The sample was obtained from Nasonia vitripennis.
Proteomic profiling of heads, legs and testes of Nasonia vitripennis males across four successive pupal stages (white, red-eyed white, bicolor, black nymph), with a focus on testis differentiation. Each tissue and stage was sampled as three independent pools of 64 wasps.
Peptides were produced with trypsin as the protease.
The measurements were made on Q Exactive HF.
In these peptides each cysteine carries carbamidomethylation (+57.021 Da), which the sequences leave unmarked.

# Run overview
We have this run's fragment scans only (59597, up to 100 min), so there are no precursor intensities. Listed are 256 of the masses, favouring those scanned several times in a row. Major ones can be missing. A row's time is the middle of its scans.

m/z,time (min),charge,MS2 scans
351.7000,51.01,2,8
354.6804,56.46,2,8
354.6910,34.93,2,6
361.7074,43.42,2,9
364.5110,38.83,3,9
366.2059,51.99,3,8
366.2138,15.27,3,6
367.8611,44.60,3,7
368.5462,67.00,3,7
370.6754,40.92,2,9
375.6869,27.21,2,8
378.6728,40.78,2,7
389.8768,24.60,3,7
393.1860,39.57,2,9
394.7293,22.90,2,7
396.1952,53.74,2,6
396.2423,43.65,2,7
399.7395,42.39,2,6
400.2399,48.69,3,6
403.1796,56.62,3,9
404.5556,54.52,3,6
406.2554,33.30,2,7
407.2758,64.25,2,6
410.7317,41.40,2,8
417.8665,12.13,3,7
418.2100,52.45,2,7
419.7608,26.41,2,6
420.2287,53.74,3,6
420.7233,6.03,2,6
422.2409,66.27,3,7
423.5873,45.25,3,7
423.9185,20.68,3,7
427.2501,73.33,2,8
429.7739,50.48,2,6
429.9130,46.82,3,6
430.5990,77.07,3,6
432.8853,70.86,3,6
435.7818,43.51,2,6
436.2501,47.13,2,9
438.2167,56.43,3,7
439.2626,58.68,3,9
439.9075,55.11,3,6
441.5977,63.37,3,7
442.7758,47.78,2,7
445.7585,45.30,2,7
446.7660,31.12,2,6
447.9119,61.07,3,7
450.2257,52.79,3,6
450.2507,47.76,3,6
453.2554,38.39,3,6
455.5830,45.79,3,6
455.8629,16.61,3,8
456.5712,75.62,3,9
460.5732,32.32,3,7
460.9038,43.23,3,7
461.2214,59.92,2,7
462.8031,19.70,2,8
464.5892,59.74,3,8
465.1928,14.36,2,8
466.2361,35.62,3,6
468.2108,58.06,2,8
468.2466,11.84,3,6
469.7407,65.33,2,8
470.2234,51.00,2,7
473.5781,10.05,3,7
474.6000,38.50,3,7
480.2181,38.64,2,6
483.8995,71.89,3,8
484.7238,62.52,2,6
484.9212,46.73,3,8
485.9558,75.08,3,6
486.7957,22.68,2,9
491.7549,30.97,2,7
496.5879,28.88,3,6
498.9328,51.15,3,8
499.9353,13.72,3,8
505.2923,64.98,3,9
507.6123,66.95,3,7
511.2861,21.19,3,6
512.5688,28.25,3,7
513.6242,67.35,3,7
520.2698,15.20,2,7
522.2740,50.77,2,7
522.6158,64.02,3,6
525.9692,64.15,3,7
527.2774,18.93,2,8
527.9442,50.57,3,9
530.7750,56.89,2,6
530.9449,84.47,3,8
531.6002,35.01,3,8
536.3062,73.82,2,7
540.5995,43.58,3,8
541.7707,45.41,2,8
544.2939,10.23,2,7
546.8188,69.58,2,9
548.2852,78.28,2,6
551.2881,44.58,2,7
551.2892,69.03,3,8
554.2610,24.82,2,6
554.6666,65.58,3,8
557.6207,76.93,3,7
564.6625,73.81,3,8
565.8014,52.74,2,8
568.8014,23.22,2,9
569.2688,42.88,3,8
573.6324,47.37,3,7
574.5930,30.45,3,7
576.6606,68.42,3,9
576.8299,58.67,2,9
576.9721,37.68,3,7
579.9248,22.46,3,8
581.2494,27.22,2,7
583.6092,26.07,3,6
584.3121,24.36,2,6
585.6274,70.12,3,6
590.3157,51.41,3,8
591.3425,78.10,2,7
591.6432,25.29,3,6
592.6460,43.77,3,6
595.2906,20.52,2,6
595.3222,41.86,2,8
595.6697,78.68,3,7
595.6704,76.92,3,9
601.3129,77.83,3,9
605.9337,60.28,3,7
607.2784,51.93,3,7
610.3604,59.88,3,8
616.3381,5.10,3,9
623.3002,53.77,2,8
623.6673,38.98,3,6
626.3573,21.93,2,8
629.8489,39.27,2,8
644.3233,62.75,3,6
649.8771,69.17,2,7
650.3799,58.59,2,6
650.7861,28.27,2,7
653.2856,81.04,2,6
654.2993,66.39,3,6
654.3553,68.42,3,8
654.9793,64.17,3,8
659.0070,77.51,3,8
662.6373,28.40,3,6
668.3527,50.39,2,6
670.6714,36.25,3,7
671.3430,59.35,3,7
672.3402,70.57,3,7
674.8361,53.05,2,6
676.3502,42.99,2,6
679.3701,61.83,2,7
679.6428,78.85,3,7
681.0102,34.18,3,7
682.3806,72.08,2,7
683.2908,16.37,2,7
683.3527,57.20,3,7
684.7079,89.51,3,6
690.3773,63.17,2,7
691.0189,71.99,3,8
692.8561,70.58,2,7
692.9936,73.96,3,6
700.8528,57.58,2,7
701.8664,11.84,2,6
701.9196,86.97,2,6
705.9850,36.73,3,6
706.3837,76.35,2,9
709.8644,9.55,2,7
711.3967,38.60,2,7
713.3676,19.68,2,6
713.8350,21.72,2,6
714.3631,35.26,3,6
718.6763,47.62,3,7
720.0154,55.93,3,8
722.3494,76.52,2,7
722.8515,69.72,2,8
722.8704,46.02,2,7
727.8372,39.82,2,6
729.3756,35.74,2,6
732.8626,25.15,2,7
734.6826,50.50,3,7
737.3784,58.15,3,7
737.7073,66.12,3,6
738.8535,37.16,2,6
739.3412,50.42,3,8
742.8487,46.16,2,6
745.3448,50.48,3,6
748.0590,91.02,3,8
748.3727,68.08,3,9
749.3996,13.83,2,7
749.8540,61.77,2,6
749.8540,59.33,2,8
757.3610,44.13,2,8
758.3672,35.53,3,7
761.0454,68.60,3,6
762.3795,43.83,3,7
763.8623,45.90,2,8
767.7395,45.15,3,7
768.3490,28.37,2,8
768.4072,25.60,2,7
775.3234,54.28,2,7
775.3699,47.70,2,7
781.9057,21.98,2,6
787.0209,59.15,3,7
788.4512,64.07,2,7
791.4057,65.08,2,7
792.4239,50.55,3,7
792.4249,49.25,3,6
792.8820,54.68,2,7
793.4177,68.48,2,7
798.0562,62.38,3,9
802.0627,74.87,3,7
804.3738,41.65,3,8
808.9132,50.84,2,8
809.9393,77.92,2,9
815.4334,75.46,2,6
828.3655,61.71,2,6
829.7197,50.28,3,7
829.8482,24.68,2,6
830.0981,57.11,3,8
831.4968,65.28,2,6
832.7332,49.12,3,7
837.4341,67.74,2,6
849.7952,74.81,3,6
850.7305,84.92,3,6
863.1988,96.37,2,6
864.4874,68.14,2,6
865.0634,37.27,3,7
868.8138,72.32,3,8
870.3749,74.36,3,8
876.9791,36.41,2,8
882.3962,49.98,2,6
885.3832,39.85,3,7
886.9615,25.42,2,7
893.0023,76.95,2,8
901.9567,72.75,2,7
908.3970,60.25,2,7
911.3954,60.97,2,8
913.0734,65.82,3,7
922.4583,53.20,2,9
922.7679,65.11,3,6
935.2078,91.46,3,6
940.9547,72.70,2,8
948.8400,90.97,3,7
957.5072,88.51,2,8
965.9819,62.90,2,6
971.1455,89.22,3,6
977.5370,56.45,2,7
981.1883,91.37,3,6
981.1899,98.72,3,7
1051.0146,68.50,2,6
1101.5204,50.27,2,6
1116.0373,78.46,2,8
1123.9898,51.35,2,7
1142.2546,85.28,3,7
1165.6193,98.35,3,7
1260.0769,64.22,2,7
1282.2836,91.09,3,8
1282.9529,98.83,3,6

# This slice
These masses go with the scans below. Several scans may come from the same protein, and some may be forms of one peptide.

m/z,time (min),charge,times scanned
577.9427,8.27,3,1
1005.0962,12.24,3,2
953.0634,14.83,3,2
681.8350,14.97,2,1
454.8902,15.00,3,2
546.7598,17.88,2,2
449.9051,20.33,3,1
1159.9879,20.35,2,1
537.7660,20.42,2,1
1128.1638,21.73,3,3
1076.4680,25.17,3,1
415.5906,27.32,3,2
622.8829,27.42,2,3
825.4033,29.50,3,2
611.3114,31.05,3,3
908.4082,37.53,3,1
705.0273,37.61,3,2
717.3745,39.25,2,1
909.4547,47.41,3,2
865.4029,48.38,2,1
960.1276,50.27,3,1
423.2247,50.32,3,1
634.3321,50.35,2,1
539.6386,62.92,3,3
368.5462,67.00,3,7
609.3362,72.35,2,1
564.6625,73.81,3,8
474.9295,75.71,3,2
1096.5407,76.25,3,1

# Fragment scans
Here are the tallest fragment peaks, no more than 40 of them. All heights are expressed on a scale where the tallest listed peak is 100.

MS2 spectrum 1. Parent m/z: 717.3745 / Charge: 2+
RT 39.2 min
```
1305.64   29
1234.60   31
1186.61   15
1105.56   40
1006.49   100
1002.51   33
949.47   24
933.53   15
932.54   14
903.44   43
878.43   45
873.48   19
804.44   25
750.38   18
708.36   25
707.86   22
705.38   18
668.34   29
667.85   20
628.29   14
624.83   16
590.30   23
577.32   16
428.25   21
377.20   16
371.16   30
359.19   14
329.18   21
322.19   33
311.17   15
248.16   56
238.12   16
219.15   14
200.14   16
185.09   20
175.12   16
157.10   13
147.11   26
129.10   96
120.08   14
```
Peptide: KAEVGAGAGELEFR
Reliability: very strong, 99%
From: Plectin/eS10 N-terminal domain-containing protein (100117021, A0A7M7LIT0)
Peak annotations: immonium F (120.08), int VG-CO (129.10), int VG (157.10), y1 (175.12), b2 (200.14), b3-H2O (311.17), y2 (322.19), b3 (329.18), b4 (428.25), p-H2O++ (708.36), y6 (750.38), y8 (878.43), y9 (949.47), y10 (1006.49), y11 (1105.56), y12 (1234.60), y13 (1305.64)

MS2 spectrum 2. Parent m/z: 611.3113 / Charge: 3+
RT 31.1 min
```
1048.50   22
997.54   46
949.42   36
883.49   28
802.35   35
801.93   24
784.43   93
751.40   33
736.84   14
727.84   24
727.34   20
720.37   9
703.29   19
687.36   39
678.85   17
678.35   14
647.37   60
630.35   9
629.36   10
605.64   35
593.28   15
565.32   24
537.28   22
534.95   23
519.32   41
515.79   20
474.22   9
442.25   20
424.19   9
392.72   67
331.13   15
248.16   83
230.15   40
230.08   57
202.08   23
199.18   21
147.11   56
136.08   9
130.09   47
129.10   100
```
Peptide: NDTKEDVFVHQSAITK
Reliability: very strong, 99%
From: CSD domain-containing protein (A0A7M7QLH7)
Peak annotations: y1-H2O (129.10), y1-NH3 (130.09), y1 (147.11), a2 (202.08), b2 (230.08), y2-H2O (230.15), y2 (248.16), b3 (331.13), y7++ (392.72), int HQSA (424.19), y8++ (442.25), int DTKE (474.22), y9++ (515.79), y5 (519.32), y14+++ (534.95), y10++ (565.32), b10++ (593.28), p-NH3+++ (605.64), y6-H2O (629.36), y6-NH3 (630.35), y6 (647.37), y12-H2O++ (678.35), y12-NH3++ (678.85), y12++ (687.36), b6 (703.29), b13-H2O++ (727.34), b13-NH3++ (727.84), y13++ (751.40), y7 (784.43), y14++ (801.93), b7 (802.35), y8 (883.49), b8 (949.42), b9 (1048.50)

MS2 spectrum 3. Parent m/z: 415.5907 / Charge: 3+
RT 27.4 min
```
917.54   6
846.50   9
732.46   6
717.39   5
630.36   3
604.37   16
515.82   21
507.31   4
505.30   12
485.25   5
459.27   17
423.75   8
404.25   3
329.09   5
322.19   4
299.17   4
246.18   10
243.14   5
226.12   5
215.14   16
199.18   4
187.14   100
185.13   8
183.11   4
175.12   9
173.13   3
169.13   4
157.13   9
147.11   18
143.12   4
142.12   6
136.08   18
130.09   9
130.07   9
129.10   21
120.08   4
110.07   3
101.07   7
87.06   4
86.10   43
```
Peptide: TIIANKVTGTVK
Reliability: very strong, 99%
From: CSD domain-containing protein (A0A7M7QLH7)
Peak annotations: immonium L/I (86.10), immonium N (87.06), y1-H2O (129.10), y1-NH3 (130.09), y1 (147.11), int IA-CO (157.13), int IA (185.13), a2 (187.14), b2 (215.14), int NK (243.14), y2 (246.18), int IAN (299.17), y4 (404.25), y8++ (423.75), y9++ (459.27), y5 (505.30), y10-NH3++ (507.31), y10++ (515.82), y6 (604.37), y7 (732.46), y8 (846.50), y9 (917.54)

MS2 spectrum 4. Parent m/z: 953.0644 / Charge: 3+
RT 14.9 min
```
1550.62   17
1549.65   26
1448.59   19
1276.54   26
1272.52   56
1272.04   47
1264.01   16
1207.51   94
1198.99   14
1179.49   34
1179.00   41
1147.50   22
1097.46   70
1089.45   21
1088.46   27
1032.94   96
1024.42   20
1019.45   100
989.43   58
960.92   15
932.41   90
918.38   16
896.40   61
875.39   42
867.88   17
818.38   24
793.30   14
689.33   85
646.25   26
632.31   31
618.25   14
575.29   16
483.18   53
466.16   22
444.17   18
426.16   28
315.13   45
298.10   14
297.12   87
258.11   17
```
Peptide: EGQEGYESGEGGKTGDEQSGGEGGGSQQR
Reliability: very strong, 99%
From: CSD domain-containing protein (A0A7M7QLH7)
Peak annotations: int QE (258.11), b3-H2O (297.12), b3-NH3 (298.10), b3 (315.13), b4-H2O (426.16), b4 (444.17), b5-H2O (483.18), y5 (575.29), y6 (632.31), b6-H2O (646.25), y7 (689.33), b7 (793.30), y8 (818.38), y18++ (867.88), y9 (875.39), y19++ (896.40), y10 (932.41), y20++ (960.92), y21++ (989.43), y11 (1019.45), y22-NH3++ (1024.42), y22++ (1032.94), y23-H2O++ (1088.46), y23++ (1097.46), y12 (1147.50), y24++ (1179.00), y25-NH3++ (1198.99), y25++ (1207.51), y26++ (1272.04), y13 (1276.54), y15 (1448.59), y16 (1549.65)

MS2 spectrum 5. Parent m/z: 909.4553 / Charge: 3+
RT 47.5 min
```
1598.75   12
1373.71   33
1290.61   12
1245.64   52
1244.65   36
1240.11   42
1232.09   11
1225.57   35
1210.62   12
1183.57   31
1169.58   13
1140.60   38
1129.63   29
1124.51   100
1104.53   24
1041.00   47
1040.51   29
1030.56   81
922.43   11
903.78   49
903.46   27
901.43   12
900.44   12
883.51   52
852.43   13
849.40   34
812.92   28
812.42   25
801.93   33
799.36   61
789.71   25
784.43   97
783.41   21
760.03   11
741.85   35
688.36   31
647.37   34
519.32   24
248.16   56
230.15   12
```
Against scan 2, this peptide measures about 894.43 Da heavier. Shared peaks include scan 2's y2, y5, y6, y7, y8 and y14++. Shifted by that mass, divided by the ion's charge: that scan's b2 to 1124.51 (b10 here), b3 to 1225.57 (b11 here), b10++ to 1040.51 (b18++ here).
Peptide: SGYGFINRNDTKEDVFVHQSAITK
Reliability: very strong, 99%
From: CSD domain-containing protein (A0A7M7QLH7)
Peak annotations: y2-H2O (230.15), y2 (248.16), y5 (519.32), y6 (647.37), b13++ (741.85), y7 (784.43), b14++ (799.36), y14++ (801.93), y8 (883.51), p-H2O+++ (903.46), p-NH3+++ (903.78), b16++ (922.43), y9 (1030.56), b18++ (1040.51), b18++ M+1 (1041.00), b19++ (1104.53), b10 (1124.51), y10 (1129.63), b21++ (1183.57), b11 (1225.57), b22++ (1240.11), y11 (1244.65), b23++ (1290.61), y12 (1373.71)

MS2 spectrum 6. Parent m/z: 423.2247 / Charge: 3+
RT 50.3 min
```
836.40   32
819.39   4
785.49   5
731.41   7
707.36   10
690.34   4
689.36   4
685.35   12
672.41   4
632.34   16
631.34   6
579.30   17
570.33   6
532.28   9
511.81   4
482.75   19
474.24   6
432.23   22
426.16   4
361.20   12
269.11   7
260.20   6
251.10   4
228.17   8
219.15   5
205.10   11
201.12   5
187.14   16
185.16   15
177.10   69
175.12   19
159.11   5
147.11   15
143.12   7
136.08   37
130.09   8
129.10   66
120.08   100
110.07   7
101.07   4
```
Peptide: GFVKEQFAWR
Reliability: very strong, 99%
From: Plectin/eS10 N-terminal domain-containing protein (100117021, A0A7M7LIT0)
Peak annotations: immonium Q (101.07), immonium F (120.08), y1 (175.12), a2 (177.10), b2 (205.10), int VK (228.17), y2 (361.20), y3 (432.23), y7-NH3++ (474.24), y7++ (482.75), y8++ (532.28), y4 (579.30), b6 (689.36), y5-NH3 (690.34), y5 (707.36), b7-NH3 (819.39), y6 (836.40)

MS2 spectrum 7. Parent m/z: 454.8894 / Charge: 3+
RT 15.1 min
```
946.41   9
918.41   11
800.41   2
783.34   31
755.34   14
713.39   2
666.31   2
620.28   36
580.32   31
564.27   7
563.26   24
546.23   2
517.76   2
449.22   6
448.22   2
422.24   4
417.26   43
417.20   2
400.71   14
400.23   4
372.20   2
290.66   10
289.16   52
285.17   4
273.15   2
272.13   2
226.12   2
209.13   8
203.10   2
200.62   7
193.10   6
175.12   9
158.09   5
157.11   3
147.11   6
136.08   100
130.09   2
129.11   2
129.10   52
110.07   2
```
Peptide: RQYDGYYKGGR
Reliability: very strong, 99%
From: CSD domain-containing protein (A0A7M7QLH7)
Peak annotations: a1 (129.11), immonium Y (136.08), y1-H2O (157.11), y1-NH3 (158.09), y1 (175.12), y4-NH3++ (200.62), y4++ (209.13), y3-NH3 (272.13), b2 (285.17), y3 (289.16), y5++ (290.66), y6++ (372.20), y4-NH3 (400.23), y7++ (400.71), y4 (417.26), p-NH3+++ (449.22), b4-NH3 (546.23), b4 (563.26), y5 (580.32), b5 (620.28), a6 (755.34), b6 (783.34), y7 (800.41), a7 (918.41), b7 (946.41)

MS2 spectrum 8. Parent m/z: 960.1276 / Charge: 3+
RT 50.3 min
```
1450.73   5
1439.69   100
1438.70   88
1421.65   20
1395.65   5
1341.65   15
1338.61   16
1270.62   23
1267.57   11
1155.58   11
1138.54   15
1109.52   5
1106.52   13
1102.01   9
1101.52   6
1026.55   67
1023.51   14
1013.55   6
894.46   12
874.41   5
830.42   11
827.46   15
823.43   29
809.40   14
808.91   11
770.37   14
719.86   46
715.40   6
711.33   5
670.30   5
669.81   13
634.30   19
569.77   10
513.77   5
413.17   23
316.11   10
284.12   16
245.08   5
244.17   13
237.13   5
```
Peptide: no peptide assigned

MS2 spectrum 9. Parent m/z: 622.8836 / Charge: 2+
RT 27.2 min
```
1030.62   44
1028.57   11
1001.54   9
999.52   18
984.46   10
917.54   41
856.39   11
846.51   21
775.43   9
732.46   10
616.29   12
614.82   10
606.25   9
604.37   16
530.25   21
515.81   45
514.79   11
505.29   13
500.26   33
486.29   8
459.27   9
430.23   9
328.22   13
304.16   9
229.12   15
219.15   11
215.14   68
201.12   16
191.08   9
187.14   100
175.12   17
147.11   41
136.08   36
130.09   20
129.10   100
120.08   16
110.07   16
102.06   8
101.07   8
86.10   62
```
Same neutral mass as scan 3, at another charge and at about the same time. Shared peaks include that scan's y1, y5, y6, y7, y8, y9, y9++ and y10++.
Peptide: TIIANKVTGTVK
Reliability: very strong, 99%
From: CSD domain-containing protein (A0A7M7QLH7)
Peak annotations: immonium L/I (86.10), y1-H2O (129.10), y1-NH3 (130.09), y1 (147.11), a2 (187.14), int VT (201.12), b2 (215.14), b3 (328.22), y9++ (459.27), y5 (505.29), y10++ (515.81), y6 (604.37), y7 (732.46), y8 (846.51), y9 (917.54), y10 (1030.62)

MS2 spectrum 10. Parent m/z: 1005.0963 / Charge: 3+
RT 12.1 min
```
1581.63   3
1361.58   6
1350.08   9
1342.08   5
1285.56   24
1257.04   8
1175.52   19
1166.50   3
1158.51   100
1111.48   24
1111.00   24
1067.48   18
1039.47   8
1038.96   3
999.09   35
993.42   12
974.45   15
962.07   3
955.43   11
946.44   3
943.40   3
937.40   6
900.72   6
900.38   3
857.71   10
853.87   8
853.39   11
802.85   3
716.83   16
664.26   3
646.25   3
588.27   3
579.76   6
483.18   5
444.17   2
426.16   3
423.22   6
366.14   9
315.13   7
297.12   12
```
Against scan 4, this peptide measures about 156.10 Da heavier. The peaks in common include that scan's b3 and b4. Moved by the same mass, divided by the ion's charge: scan 4's y19++ to 974.45 (y20++ here), y20++ to 1038.96 (y21++ here), y21++ to 1067.48 (y22++ here), y22++ to 1111.00 (y23++ here), y23++ to 1175.52 (y24++ here).
Peptide: EGQEGYESGEGGKTGDEQSGGEGGGSQQRR
Reliability: strong, 90%
From: CSD domain-containing protein (A0A7M7QLH7)
Peak annotations: b3-H2O (297.12), b3 (315.13), y8++ (423.22), b4-H2O (426.16), b4 (444.17), b5-H2O (483.18), y12-NH3++ (579.76), y12++ (588.27), b6-H2O (646.25), b6 (664.26), y14++ (716.83), y16++ (802.85), y17++ (853.39), y20++ (974.45), p-H2O+++ (999.09), y21++ (1038.96), y21++ M+1 (1039.47), y22++ (1067.48), y23++ (1111.00), y12-NH3 (1158.51), y24-H2O++ (1166.50), y24++ (1175.52), y25++ (1257.04), y26++ (1285.56), y27++ (1350.08), b16 (1581.63)

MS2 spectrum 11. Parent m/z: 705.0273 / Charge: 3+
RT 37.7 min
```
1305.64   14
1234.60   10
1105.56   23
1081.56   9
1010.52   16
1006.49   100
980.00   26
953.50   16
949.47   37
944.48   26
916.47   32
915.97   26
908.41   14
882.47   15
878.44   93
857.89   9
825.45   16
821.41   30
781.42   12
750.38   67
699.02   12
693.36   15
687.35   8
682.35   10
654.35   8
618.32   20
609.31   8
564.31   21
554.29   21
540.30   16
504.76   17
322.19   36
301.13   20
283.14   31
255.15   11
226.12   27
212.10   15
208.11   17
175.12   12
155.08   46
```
Compared with scan 1, the neutral mass is about 679.33 Da heavier. Recurring here: that scan's y2, y6, y8, y9, y10, y11, y12 and y13.
Peptide: GPAGPGDKKAEVGAGAGELEFR
Reliability: very strong, 99%
From: Plectin/eS10 N-terminal domain-containing protein (100117021, A0A7M7LIT0)
Peak annotations: b2 (155.08), y1 (175.12), b3-H2O (208.11), int GPG (212.10), b3 (226.12), a4 (255.15), b4 (283.14), y2 (322.19), b11++ (504.76), b12++ (554.29), y4 (564.31), b14++ (618.32), b16++ (682.35), y5 (693.36), p-H2O+++ (699.02), y6 (750.38), y15++ (781.42), y7 (821.41), y8 (878.44), y18++ (915.97), y18++ M+1 (916.47), y19++ (944.48), y9 (949.47), y20++ (980.00), y10 (1006.49), y11 (1105.56), y12 (1234.60), y13 (1305.64)

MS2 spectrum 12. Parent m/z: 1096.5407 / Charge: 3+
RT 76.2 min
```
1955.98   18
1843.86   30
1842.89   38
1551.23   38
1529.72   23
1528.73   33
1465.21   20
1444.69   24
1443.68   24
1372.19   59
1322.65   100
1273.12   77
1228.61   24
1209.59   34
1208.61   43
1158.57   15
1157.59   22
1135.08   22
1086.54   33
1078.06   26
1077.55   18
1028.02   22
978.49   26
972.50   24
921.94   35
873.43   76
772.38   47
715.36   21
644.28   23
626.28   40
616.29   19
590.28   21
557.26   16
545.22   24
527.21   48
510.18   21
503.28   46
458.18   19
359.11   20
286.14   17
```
Peptide: SVGDGEVVEFDVVIGEKGNEAANVTGPDGEAVK
Reliability: very strong, 99%
From: CSD domain-containing protein (A0A7M7QLH7)
Peak annotations: int GEV (286.14), y5 (503.28), b6-H2O (527.21), b6 (545.22), a7 (616.29), b7-H2O (626.28), b7 (644.28), y7 (715.36), y8 (772.38), y9 (873.43), y19++ (921.94), y10 (972.50), y20++ (978.49), y21++ (1028.02), y22++ (1077.55), y22++ M+1 (1078.06), y11 (1086.54), y23++ (1135.08), y12 (1157.59), b23++ (1158.57), y24++ (1208.61), y13 (1228.61), y25++ (1273.12), y26++ (1322.65), y27++ (1372.19), y29++ (1465.21), y16 (1528.73), y31++ (1551.23), y19 (1842.89), y20 (1955.98)

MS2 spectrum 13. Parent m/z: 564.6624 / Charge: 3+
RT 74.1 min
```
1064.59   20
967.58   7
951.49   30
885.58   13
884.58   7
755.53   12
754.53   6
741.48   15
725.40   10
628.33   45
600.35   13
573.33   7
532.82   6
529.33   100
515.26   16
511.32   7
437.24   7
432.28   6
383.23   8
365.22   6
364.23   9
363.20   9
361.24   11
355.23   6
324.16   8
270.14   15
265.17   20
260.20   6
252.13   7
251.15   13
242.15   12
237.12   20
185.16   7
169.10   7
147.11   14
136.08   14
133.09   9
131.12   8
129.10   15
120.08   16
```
Peptide: TYLHLPPEIVPATLK
Reliability: very strong, 99%
From: Plectin/eS10 N-terminal domain-containing protein (100117021, A0A7M7LIT0)
Peak annotations: y1-H2O (129.10), immonium Y (136.08), y1 (147.11), int PA (169.10), a2 (237.12), int LH (251.15), int PAT-H2O (252.13), y2 (260.20), y5++ (265.17), int PAT (270.14), int PPE (324.16), y3 (361.24), b6++ (363.20), int LHL (364.23), int PATL (383.23), y4 (432.28), int LPPE (437.24), y5-H2O (511.32), b4 (515.26), y5 (529.33), y10++ (532.82), b6 (725.40), y7 (741.48), b8 (951.49), y9 (967.58), b9 (1064.59)

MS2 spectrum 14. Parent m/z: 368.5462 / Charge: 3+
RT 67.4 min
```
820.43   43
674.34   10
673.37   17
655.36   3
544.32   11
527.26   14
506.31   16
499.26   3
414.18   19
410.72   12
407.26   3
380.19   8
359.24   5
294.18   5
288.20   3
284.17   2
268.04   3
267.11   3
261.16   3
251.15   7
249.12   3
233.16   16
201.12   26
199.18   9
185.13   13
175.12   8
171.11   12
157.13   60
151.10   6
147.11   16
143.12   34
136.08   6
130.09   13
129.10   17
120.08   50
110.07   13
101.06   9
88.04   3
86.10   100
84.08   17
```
Peptide: VAIFEHLFK
Reliability: very strong, 99%
From: Plectin/eS10 N-terminal domain-containing protein (100117021, A0A7M7LIT0)
Peak annotations: immonium K-NH3 (84.08), immonium L/I (86.10), immonium H (110.07), immonium F (120.08), y1-H2O (129.10), y1-NH3 (130.09), a2 (143.12), y1 (147.11), int AI-CO (157.13), b2 (171.11), int AI (185.13), int IF-CO (233.16), int HL (251.15), int IF (261.16), int EH (267.11), y2 (294.18), int EHL (380.19), y3 (407.26), y6++ (410.72), int FEH (414.18), int IFEH (527.26), y4 (544.32), y5-H2O (655.36), y5 (673.37), y6 (820.43)

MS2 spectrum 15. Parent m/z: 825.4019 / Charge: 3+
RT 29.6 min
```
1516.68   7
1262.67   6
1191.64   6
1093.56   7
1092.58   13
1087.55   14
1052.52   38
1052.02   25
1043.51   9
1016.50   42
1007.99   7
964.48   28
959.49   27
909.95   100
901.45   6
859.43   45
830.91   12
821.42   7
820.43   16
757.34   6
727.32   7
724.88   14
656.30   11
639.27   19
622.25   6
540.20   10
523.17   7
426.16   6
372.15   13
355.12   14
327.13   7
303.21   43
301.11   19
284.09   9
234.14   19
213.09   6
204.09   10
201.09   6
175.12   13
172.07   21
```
Peptide: GNEAANVTGPDGEAVKGSPYAADKR
Reliability: very strong, 99%
From: CSD domain-containing protein (A0A7M7QLH7)
Peak annotations: b2 (172.07), y1 (175.12), int EA (201.09), int PD (213.09), b3-NH3 (284.09), b3 (301.11), y2 (303.21), int GPDG (327.13), b4-NH3 (355.12), b4 (372.15), b5-NH3 (426.16), b6-NH3 (540.20), b7-NH3 (639.27), b7 (656.30), y14++ (724.88), b8 (757.34), y7 (820.43), y16++ (830.91), y17++ (859.43), y18-NH3++ (901.45), y18++ (909.95), y19++ (959.49), y9 (964.48), y20-NH3++ (1007.99), y20++ (1016.50), y21-NH3++ (1043.51), y21++ (1052.02), y21++ M+1 (1052.52), y22++ (1087.55), y10 (1092.58), y11 (1191.64), y12 (1262.67)

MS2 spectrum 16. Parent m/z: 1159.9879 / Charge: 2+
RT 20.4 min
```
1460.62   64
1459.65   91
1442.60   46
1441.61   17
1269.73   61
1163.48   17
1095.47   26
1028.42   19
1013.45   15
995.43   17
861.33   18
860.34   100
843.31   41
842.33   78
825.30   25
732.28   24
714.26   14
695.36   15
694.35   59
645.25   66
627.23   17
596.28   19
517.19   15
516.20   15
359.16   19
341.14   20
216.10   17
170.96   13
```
Peptide: SQDGQESQPAQNNASNNTAEGTA
Reliability: strong, 90%
From: a variant or close relative of CSD domain-containing protein (A0A7M7QLH7)
Peak annotations: b2 (216.10), y4-H2O (359.16), b5 (516.20), b6-H2O (627.23), b6 (645.25), b7-H2O (714.26), b7 (732.28), b8-H2O (842.33), b8-NH3 (843.31), b8 (860.34), b10 (1028.42), y12 (1163.48), y15-H2O (1441.61), y15-NH3 (1442.60), y15 (1459.65)

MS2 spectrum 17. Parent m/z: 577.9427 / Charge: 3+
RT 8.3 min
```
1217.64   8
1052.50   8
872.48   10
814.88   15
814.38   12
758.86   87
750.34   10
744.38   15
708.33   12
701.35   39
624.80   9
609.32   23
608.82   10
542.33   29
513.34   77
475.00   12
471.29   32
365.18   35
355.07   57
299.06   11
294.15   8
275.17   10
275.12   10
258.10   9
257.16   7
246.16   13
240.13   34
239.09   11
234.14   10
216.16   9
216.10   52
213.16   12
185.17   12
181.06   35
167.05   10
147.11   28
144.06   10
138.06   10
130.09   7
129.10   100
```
Peptide: SQDGQSEQKSDAPVQK
Reliability: very strong, 99%
From: CSD domain-containing protein (A0A7M7QLH7)
Peak annotations: y1-H2O (129.10), y1-NH3 (130.09), y1 (147.11), b2 (216.10), y2-H2O (257.16), y2 (275.17), y4 (471.29), y5 (542.33), y11++ (608.82), y13++ (701.35), y7 (744.38), y14-NH3++ (750.34), y14++ (758.86), y15-NH3++ (814.38), y15-NH3++ M+1 (814.88), y8 (872.48)

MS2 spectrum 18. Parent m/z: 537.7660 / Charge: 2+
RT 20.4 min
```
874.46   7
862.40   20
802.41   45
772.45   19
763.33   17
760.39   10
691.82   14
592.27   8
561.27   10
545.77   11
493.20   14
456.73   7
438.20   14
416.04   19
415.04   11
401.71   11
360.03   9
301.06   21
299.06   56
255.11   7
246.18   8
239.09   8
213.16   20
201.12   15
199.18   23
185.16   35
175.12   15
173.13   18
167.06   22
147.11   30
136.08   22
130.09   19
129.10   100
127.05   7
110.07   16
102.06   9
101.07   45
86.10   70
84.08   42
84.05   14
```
Peptide: GSQPLVCGEK
Reliability: strong, 90%
From: TEP1-F (A0A7M7Q868)
Peak annotations: immonium E-H2O (84.05), immonium K-NH3 (84.08), immonium L/I (86.10), immonium Q (101.07), immonium E (102.06), b2-H2O (127.05), y1-H2O (129.10), y1-NH3 (130.09), y1 (147.11), b3-H2O (255.11), y7++ (401.71), y8-H2O++ (456.73), y4 (493.20), y5 (592.27), y7 (802.41)

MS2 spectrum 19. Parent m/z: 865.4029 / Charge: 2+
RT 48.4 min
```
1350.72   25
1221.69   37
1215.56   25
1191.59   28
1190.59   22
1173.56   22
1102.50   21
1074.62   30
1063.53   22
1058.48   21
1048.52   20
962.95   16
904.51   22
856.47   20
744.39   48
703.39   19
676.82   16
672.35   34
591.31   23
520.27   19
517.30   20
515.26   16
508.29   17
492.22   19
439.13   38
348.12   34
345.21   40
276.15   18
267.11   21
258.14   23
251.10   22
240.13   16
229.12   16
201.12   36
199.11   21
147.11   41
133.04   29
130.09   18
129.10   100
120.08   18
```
Peptide: none found
Some peaks fit a peptide that may have been co-isolated: KLHEFGLTLVASGGTAK [z=2] - y1 (147.11), b4 (508.29), y6 (520.27), y7 (591.31), y10 (904.51), y12 (1074.62), y13 (1221.69), y14 (1350.72)

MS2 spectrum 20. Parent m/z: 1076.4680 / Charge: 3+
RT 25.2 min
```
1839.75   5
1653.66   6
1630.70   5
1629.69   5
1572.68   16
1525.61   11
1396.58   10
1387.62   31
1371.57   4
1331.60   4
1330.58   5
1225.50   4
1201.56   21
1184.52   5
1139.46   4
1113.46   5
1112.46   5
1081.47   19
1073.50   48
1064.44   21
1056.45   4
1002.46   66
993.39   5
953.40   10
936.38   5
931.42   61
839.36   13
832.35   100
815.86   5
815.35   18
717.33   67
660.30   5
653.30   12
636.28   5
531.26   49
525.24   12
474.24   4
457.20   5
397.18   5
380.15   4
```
Peptide: GPGGQQQGENGAGSGNEGAGQGEQAAVDGEGGNQR as its M+2 isotope
Reliability: very strong, 99%
From: CSD domain-containing protein (A0A7M7QLH7)
Peak annotations: b5-NH3 (380.15), b5 (397.18), y4 (474.24), b6 (525.24), y5 (531.26), b7-NH3 (636.28), b7 (653.30), y6 (660.30), y7 (717.33), y8 (832.35), b9 (839.36), y9 (931.42), b10-NH3 (936.38), b10 (953.40), b11-NH3 (993.39), y10 (1002.46), y11-NH3 (1056.45), b12-NH3 (1064.44), y11 (1073.50), b12 (1081.47), y12-NH3 (1184.52), y12 (1201.56), b14 (1225.50), y13 (1330.58), y14 (1387.62), b16 (1396.58), b17 (1525.61), y16 (1572.68), b19 (1653.66)

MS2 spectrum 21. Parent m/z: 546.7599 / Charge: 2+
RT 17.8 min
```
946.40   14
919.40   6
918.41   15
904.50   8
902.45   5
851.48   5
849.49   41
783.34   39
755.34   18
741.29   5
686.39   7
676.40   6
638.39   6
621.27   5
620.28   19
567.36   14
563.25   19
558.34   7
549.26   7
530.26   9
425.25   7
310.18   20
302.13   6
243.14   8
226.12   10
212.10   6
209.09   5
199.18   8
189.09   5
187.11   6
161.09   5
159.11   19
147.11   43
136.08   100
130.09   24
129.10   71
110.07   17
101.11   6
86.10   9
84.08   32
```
Relative to scan 7, this peptide measures about 270.14 Da lighter. Recurring here: that scan's b4, b5, b6 and b7. Shifted by that mass: that scan's y4 to 147.11 (y1 here), y5 to 310.18 (y2 here), y7 to 530.26 (y4 here).
Peptide: RQYDGYYK
Reliability: very strong, 99%
From: CSD domain-containing protein (A0A7M7QLH7)
Peak annotations: immonium K-NH3 (84.08), immonium K (101.11), y1-H2O (129.10), y1-NH3 (130.09), immonium Y (136.08), y1 (147.11), b5-NH3++ (302.13), y2 (310.18), y4 (530.26), b4 (563.25), b5 (620.28), a6 (755.34), b6 (783.34), a7 (918.41), b7 (946.40)

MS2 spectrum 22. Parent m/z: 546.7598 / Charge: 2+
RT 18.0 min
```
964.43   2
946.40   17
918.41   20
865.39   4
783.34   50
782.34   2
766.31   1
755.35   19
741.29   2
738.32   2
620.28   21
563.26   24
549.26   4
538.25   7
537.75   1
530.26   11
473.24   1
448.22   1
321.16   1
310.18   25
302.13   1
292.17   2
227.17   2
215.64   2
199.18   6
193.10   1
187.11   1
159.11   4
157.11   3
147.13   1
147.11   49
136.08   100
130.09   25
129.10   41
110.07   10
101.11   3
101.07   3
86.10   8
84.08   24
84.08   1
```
The same precursor as scan 21 and at about the same time. Shared peaks include scan 21's b4, b5, b6, b7, y1, y2 and y4.
Peptide: RQYDGYYK
Reliability: very strong, 99%
From: CSD domain-containing protein (A0A7M7QLH7)
Peak annotations: immonium K-NH3 (84.08), immonium Q (101.07), immonium K (101.11), y1-H2O (129.10), y1-NH3 (130.09), immonium Y (136.08), y1 (147.11), y2-H2O (292.17), b5-NH3++ (302.13), y2 (310.18), y3 (473.24), y4 (530.26), p-H2O++ (537.75), p-NH3++ (538.25), b4 (563.26), b5 (620.28), a6 (755.35), b6-NH3 (766.31), b6 (783.34), a7 (918.41), b7 (946.40)

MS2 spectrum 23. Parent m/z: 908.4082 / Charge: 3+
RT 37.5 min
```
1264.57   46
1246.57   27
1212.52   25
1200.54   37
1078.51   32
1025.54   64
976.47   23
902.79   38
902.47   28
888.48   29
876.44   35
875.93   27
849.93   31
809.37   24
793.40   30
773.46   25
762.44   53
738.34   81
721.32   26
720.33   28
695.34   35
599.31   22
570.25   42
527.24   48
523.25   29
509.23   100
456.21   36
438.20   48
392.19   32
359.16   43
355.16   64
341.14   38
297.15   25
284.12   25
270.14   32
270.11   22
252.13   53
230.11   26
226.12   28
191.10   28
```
Peptide: DAPATAPAPQESQPAQNNASNNTAEGTA
Reliability: strong, 90%
From: CSD domain-containing protein (A0A7M7QLH7)
Peak annotations: y2 (191.10), y3-H2O (230.11), int PAT-H2O (252.13), int PAT (270.14), b3 (284.12), int APQ (297.15), b4 (355.16), y4-H2O (359.16), b5-H2O (438.20), b5 (456.21), b6-H2O (509.23), int PAPQE (523.25), b6 (527.24), int PQESQ (570.25), b8 (695.34), b13-H2O (1246.57), b13 (1264.57)

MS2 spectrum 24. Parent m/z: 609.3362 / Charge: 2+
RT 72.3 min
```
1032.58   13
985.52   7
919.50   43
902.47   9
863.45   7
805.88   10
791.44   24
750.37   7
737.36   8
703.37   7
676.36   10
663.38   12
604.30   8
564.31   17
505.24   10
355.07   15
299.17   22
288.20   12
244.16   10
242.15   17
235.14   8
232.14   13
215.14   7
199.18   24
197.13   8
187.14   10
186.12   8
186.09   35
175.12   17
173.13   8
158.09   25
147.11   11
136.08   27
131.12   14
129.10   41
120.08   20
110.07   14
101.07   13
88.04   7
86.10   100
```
Peptide: NAIQQVFELR
Reliability: very strong, 99%
From: Ras-related GTP-binding protein D (A0A7M7G3F4)
Peak annotations: immonium L/I (86.10), immonium Q (101.07), immonium F (120.08), a2 (158.09), y1 (175.12), b2 (186.09), int IQ (242.15), y2 (288.20), b3 (299.17), y4 (564.31), y5 (663.38), y6 (791.44), y7-NH3 (902.47), y7 (919.50), y8 (1032.58)

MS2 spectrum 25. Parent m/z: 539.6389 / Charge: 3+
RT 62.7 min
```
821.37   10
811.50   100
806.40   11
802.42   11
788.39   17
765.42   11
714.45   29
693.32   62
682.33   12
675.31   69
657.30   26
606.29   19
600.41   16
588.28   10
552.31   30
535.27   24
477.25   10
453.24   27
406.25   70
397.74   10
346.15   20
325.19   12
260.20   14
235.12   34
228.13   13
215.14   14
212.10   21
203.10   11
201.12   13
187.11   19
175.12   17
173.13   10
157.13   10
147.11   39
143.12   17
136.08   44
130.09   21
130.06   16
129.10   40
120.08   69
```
Peptide: HPELESIPNLQVIK
Reliability: very strong, 99%
From: Plectin/eS10 N-terminal domain-containing protein (100117021, A0A7M7LIT0)
Peak annotations: y1-H2O (129.10), y1-NH3 (130.09), y1 (147.11), int SI-CO (173.13), int SI (201.12), int PN (212.10), int NL (228.13), b2 (235.12), y2 (260.20), int IPN (325.19), b3-H2O (346.15), y7-NH3++ (397.74), y7++ (406.25), int PNLQ (453.24), b4 (477.25), int PNLQV (552.31), b5-H2O (588.28), y5 (600.41), b5 (606.29), b6-H2O (675.31), b6 (693.32), y6 (714.45), b7-H2O (788.39), b7 (806.40), y7 (811.50)

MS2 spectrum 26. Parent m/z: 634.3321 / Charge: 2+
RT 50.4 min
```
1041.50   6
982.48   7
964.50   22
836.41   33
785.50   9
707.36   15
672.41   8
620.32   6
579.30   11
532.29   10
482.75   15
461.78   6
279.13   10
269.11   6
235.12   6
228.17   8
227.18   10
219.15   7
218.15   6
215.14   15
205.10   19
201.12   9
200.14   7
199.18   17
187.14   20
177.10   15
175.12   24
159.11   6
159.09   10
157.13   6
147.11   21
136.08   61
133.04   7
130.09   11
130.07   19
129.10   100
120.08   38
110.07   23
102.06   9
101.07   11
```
Same neutral mass as scan 6, in a different charge state and at about the same time. The peaks in common include that scan's b2, y1, y4, y5, y6, y7++ and y8++.
Peptide: GFVKEQFAWR
Reliability: very strong, 99%
From: Plectin/eS10 N-terminal domain-containing protein (100117021, A0A7M7LIT0)
Peak annotations: immonium Q (101.07), immonium E (102.06), immonium F (120.08), immonium W (159.09), y1 (175.12), a2 (177.10), b2 (205.10), y7++ (482.75), y8++ (532.29), y4 (579.30), y5 (707.36), y6 (836.41), y7 (964.50)

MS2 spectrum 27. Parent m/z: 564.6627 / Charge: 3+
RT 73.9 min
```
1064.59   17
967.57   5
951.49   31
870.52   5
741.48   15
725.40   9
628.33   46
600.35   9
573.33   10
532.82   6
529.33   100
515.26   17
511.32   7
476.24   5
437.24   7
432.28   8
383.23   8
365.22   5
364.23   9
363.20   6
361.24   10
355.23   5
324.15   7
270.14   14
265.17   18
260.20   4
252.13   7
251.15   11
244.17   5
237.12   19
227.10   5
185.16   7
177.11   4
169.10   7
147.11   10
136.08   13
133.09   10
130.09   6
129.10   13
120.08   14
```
The same precursor as scan 13 and at about the same time. Recurring here: scan 13's y2, y3, y4, y5, y5++, y7, y9 and y10++.
Peptide: TYLHLPPEIVPATLK
Reliability: very strong, 99%
From: Plectin/eS10 N-terminal domain-containing protein (100117021, A0A7M7LIT0)
Peak annotations: y1-H2O (129.10), y1-NH3 (130.09), immonium Y (136.08), y1 (147.11), int PA (169.10), int PE (227.10), a2 (237.12), int LH (251.15), int PAT-H2O (252.13), y2 (260.20), y5++ (265.17), int PAT (270.14), int PPE (324.15), y3 (361.24), b6++ (363.20), int LHL (364.23), int PATL (383.23), y4 (432.28), int LPPE (437.24), y5-H2O (511.32), b4 (515.26), y5 (529.33), y10++ (532.82), b6 (725.40), y7 (741.48), y8 (870.52), b8 (951.49), y9 (967.57)

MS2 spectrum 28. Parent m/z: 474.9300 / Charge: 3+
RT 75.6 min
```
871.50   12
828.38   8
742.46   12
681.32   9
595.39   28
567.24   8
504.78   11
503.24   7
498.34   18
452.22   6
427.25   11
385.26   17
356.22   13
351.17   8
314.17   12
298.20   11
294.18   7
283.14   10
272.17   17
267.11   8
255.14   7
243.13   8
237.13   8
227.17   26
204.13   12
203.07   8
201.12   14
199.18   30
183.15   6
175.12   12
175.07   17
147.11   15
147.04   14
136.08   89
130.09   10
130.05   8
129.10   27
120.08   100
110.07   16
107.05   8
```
Peptide: DSIVHEFPLLPR
Reliability: very strong, 99%
From: TEP1-F (A0A7M7Q868)
Peak annotations: immonium H (110.07), immonium F (120.08), a2 (175.07), y1 (175.12), int LL-CO (199.18), int SI (201.12), b2 (203.07), int LL (227.17), int VH (237.13), y2-NH3 (255.14), int HE (267.11), y2 (272.17), y5++ (298.20), y3 (385.26), y7-H2O++ (427.25), y4 (498.34), y8++ (504.78), y5 (595.39), b6 (681.32), y6 (742.46), b7 (828.38), y7 (871.50)

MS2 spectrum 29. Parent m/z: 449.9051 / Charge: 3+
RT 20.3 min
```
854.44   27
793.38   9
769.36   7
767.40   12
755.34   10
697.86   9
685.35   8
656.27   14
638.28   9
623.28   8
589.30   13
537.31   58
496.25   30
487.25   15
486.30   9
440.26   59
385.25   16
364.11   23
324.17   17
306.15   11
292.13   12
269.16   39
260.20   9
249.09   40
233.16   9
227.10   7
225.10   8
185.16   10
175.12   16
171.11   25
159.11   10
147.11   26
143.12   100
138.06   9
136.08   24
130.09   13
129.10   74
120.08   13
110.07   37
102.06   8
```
Peptide: AVSVHSTEPPAPR
Reliability: very strong, 99%
From: SWI/SNF Subunit INI1 DNA binding domain-containing protein (100118240, A0A7M7Q9Q3)
Peak annotations: immonium E (102.06), immonium H (110.07), a2 (143.12), b2 (171.11), y1 (175.12), int HS (225.10), int EP (227.10), y5++ (269.16), int SVH-H2O (306.15), int SVH (324.17), y4 (440.26), y9-H2O++ (487.25), y9++ (496.25), y5 (537.31), y11++ (589.30), y7 (767.40), b8-H2O (793.38), y8 (854.44)

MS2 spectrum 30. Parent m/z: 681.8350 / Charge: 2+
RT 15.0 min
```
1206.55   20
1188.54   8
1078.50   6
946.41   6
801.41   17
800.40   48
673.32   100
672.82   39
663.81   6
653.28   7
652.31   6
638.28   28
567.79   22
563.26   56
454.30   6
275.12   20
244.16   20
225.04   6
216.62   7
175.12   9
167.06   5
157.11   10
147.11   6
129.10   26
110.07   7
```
Same neutral mass as scan 7, in a different charge state and at about the same time. Recurring here: scan 7's b4, b7, y1 and y7.
Peptide: RQYDGYYKGGR
Reliability: strong, 90%
From: CSD domain-containing protein (A0A7M7QLH7)
Peak annotations: y1-H2O (157.11), y1 (175.12), b4 (563.26), p-H2O++ (672.82), p-NH3++ (673.32), y7 (800.40), b7 (946.41), y9 (1078.50), b10 (1188.54), y10 (1206.55)

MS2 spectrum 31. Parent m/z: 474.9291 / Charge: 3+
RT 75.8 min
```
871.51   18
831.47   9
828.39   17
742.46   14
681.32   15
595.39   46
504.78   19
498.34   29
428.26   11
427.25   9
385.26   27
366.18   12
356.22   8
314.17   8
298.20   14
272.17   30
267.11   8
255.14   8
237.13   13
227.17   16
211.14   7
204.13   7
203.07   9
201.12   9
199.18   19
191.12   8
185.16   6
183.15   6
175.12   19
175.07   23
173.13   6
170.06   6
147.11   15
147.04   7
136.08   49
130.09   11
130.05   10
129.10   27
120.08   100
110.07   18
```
The same precursor as scan 28 and at about the same time. Recurring here: that scan's y2, y3, y4, y5, y5++, y6, y7 and y8++.
Peptide: DSIVHEFPLLPR
Reliability: very strong, 99%
From: TEP1-F (A0A7M7Q868)
Peak annotations: immonium H (110.07), immonium F (120.08), int SI-CO (173.13), a2 (175.07), y1 (175.12), int PL-CO (183.15), int LL-CO (199.18), int SI (201.12), b2 (203.07), int PL (211.14), int LL (227.17), int VH (237.13), y2-NH3 (255.14), int HE (267.11), y2 (272.17), y5++ (298.20), y3 (385.26), y7-H2O++ (427.25), y4 (498.34), y8++ (504.78), y5 (595.39), b6 (681.32), y6 (742.46), b7 (828.39), y7 (871.51)

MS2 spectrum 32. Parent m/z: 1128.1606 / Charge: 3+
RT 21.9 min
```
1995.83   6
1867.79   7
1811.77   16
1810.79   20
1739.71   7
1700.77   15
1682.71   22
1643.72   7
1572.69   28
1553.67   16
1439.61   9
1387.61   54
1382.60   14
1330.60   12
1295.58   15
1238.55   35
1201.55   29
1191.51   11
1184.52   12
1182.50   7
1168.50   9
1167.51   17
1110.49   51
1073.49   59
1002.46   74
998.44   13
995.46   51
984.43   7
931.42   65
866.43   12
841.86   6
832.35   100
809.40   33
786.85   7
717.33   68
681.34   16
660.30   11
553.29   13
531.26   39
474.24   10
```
Peptide: RGPGGQQQGEN(+0.98)GAGSGNEGAGQGEQAAVDGEGGNQR
Reliability: very strong, 99%
From: CSD domain-containing protein (A0A7M7QLH7)
Peak annotations: y4 (474.24), y5 (531.26), b6 (553.29), y6 (660.30), b7 (681.34), y7 (717.33), y16++ (786.85), b8 (809.40), y8 (832.35), b18++ (841.86), b9 (866.43), y9 (931.42), b10 (995.46), y10 (1002.46), y11 (1073.49), b11 (1110.49), b12 (1167.51), b26-NH3++ (1182.50), y12-NH3 (1184.52), y12 (1201.55), b13 (1238.55), b14 (1295.58), y13 (1330.60), b15 (1382.60), y14 (1387.61), b16 (1439.61), b17 (1553.67), y16 (1572.69), y17 (1643.72), b18 (1682.71), y18 (1700.77), b19 (1739.71), y19-H2O (1811.77), b21 (1867.79), b22 (1995.83)

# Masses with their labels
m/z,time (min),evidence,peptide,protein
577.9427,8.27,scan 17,SQDGQSEQKSDAPVQK,CSD domain-containing protein (A0A7M7QLH7)
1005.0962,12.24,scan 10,EGQEGYESGEGGKTGDEQSGGEGGGSQQRR,CSD domain-containing protein (A0A7M7QLH7)
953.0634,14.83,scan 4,EGQEGYESGEGGKTGDEQSGGEGGGSQQR,CSD domain-containing protein (A0A7M7QLH7)
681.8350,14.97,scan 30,RQYDGYYKGGR,CSD domain-containing protein (A0A7M7QLH7)
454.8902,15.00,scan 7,RQYDGYYKGGR,CSD domain-containing protein (A0A7M7QLH7)
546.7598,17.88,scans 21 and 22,RQYDGYYK,CSD domain-containing protein (A0A7M7QLH7)
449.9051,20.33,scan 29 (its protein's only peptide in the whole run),AVSVHSTEPPAPR,SWI/SNF Subunit INI1 DNA binding domain-containing protein (A0A7M7Q9Q3) (rests on one peptide)
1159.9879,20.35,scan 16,SQDGQESQPAQNNASNNTAEGTA,a variant or close relative of CSD domain-containing protein (A0A7M7QLH7)
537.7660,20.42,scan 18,GSQPLVCGEK,TEP1-F (A0A7M7Q868)
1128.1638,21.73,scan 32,RGPGGQQQGEN(+0.98)GAGSGNEGAGQGEQAAVDGEGGNQR,CSD domain-containing protein (A0A7M7QLH7)
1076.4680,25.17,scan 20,GPGGQQQGENGAGSGNEGAGQGEQAAVDGEGGNQR as its M+2 isotope,CSD domain-containing protein (A0A7M7QLH7)
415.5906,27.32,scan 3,TIIANKVTGTVK,CSD domain-containing protein (A0A7M7QLH7)
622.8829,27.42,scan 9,TIIANKVTGTVK,CSD domain-containing protein (A0A7M7QLH7)
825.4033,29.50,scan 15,GNEAANVTGPDGEAVKGSPYAADKR,CSD domain-containing protein (A0A7M7QLH7)
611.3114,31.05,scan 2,NDTKEDVFVHQSAITK,CSD domain-containing protein (A0A7M7QLH7)
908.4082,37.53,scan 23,DAPATAPAPQESQPAQNNASNNTAEGTA,CSD domain-containing protein (A0A7M7QLH7)
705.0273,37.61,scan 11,GPAGPGDKKAEVGAGAGELEFR,Plectin/eS10 N-terminal domain-containing protein (A0A7M7LIT0)
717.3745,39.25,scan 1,KAEVGAGAGELEFR,Plectin/eS10 N-terminal domain-containing protein (A0A7M7LIT0)
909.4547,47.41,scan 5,SGYGFINRNDTKEDVFVHQSAITK,CSD domain-containing protein (A0A7M7QLH7)
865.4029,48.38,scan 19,unknown,-
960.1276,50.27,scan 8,unknown,-
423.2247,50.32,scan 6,GFVKEQFAWR,Plectin/eS10 N-terminal domain-containing protein (A0A7M7LIT0)
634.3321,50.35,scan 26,GFVKEQFAWR,Plectin/eS10 N-terminal domain-containing protein (A0A7M7LIT0)
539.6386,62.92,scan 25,HPELESIPNLQVIK,Plectin/eS10 N-terminal domain-containing protein (A0A7M7LIT0)
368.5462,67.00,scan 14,VAIFEHLFK,Plectin/eS10 N-terminal domain-containing protein (A0A7M7LIT0)
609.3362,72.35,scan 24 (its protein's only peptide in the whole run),NAIQQVFELR,Ras-related GTP-binding protein D (A0A7M7G3F4) (rests on one peptide)
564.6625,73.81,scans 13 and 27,TYLHLPPEIVPATLK,Plectin/eS10 N-terminal domain-containing protein (A0A7M7LIT0)
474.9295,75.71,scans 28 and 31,DSIVHEFPLLPR,TEP1-F (A0A7M7Q868)
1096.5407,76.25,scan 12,SVGDGEVVEFDVVIGEKGNEAANVTGPDGEAVK,CSD domain-containing protein (A0A7M7QLH7)

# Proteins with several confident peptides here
- Scans 1, 6, 11, 13, 14, 25, 26 and 27: 6 peptides of Plectin/eS10 N-terminal domain-containing protein (100117021, A0A7M7LIT0). These scans cover residues 9-17, 32-45, 54-63, 79-93 and 126-147 of its 157 residues.
- Scans 2, 3, 4, 5, 7, 9, 10, 12, 15, 16, 17, 20, 21, 22, 23, 30 and 32: 14 peptides of CSD domain-containing protein (A0A7M7QLH7) or of its close relatives.
- Scans 18, 28 and 31: 2 peptides of TEP1-F (A0A7M7Q868). These scans cover residues 494-503 and 974-985 of its 1889 residues.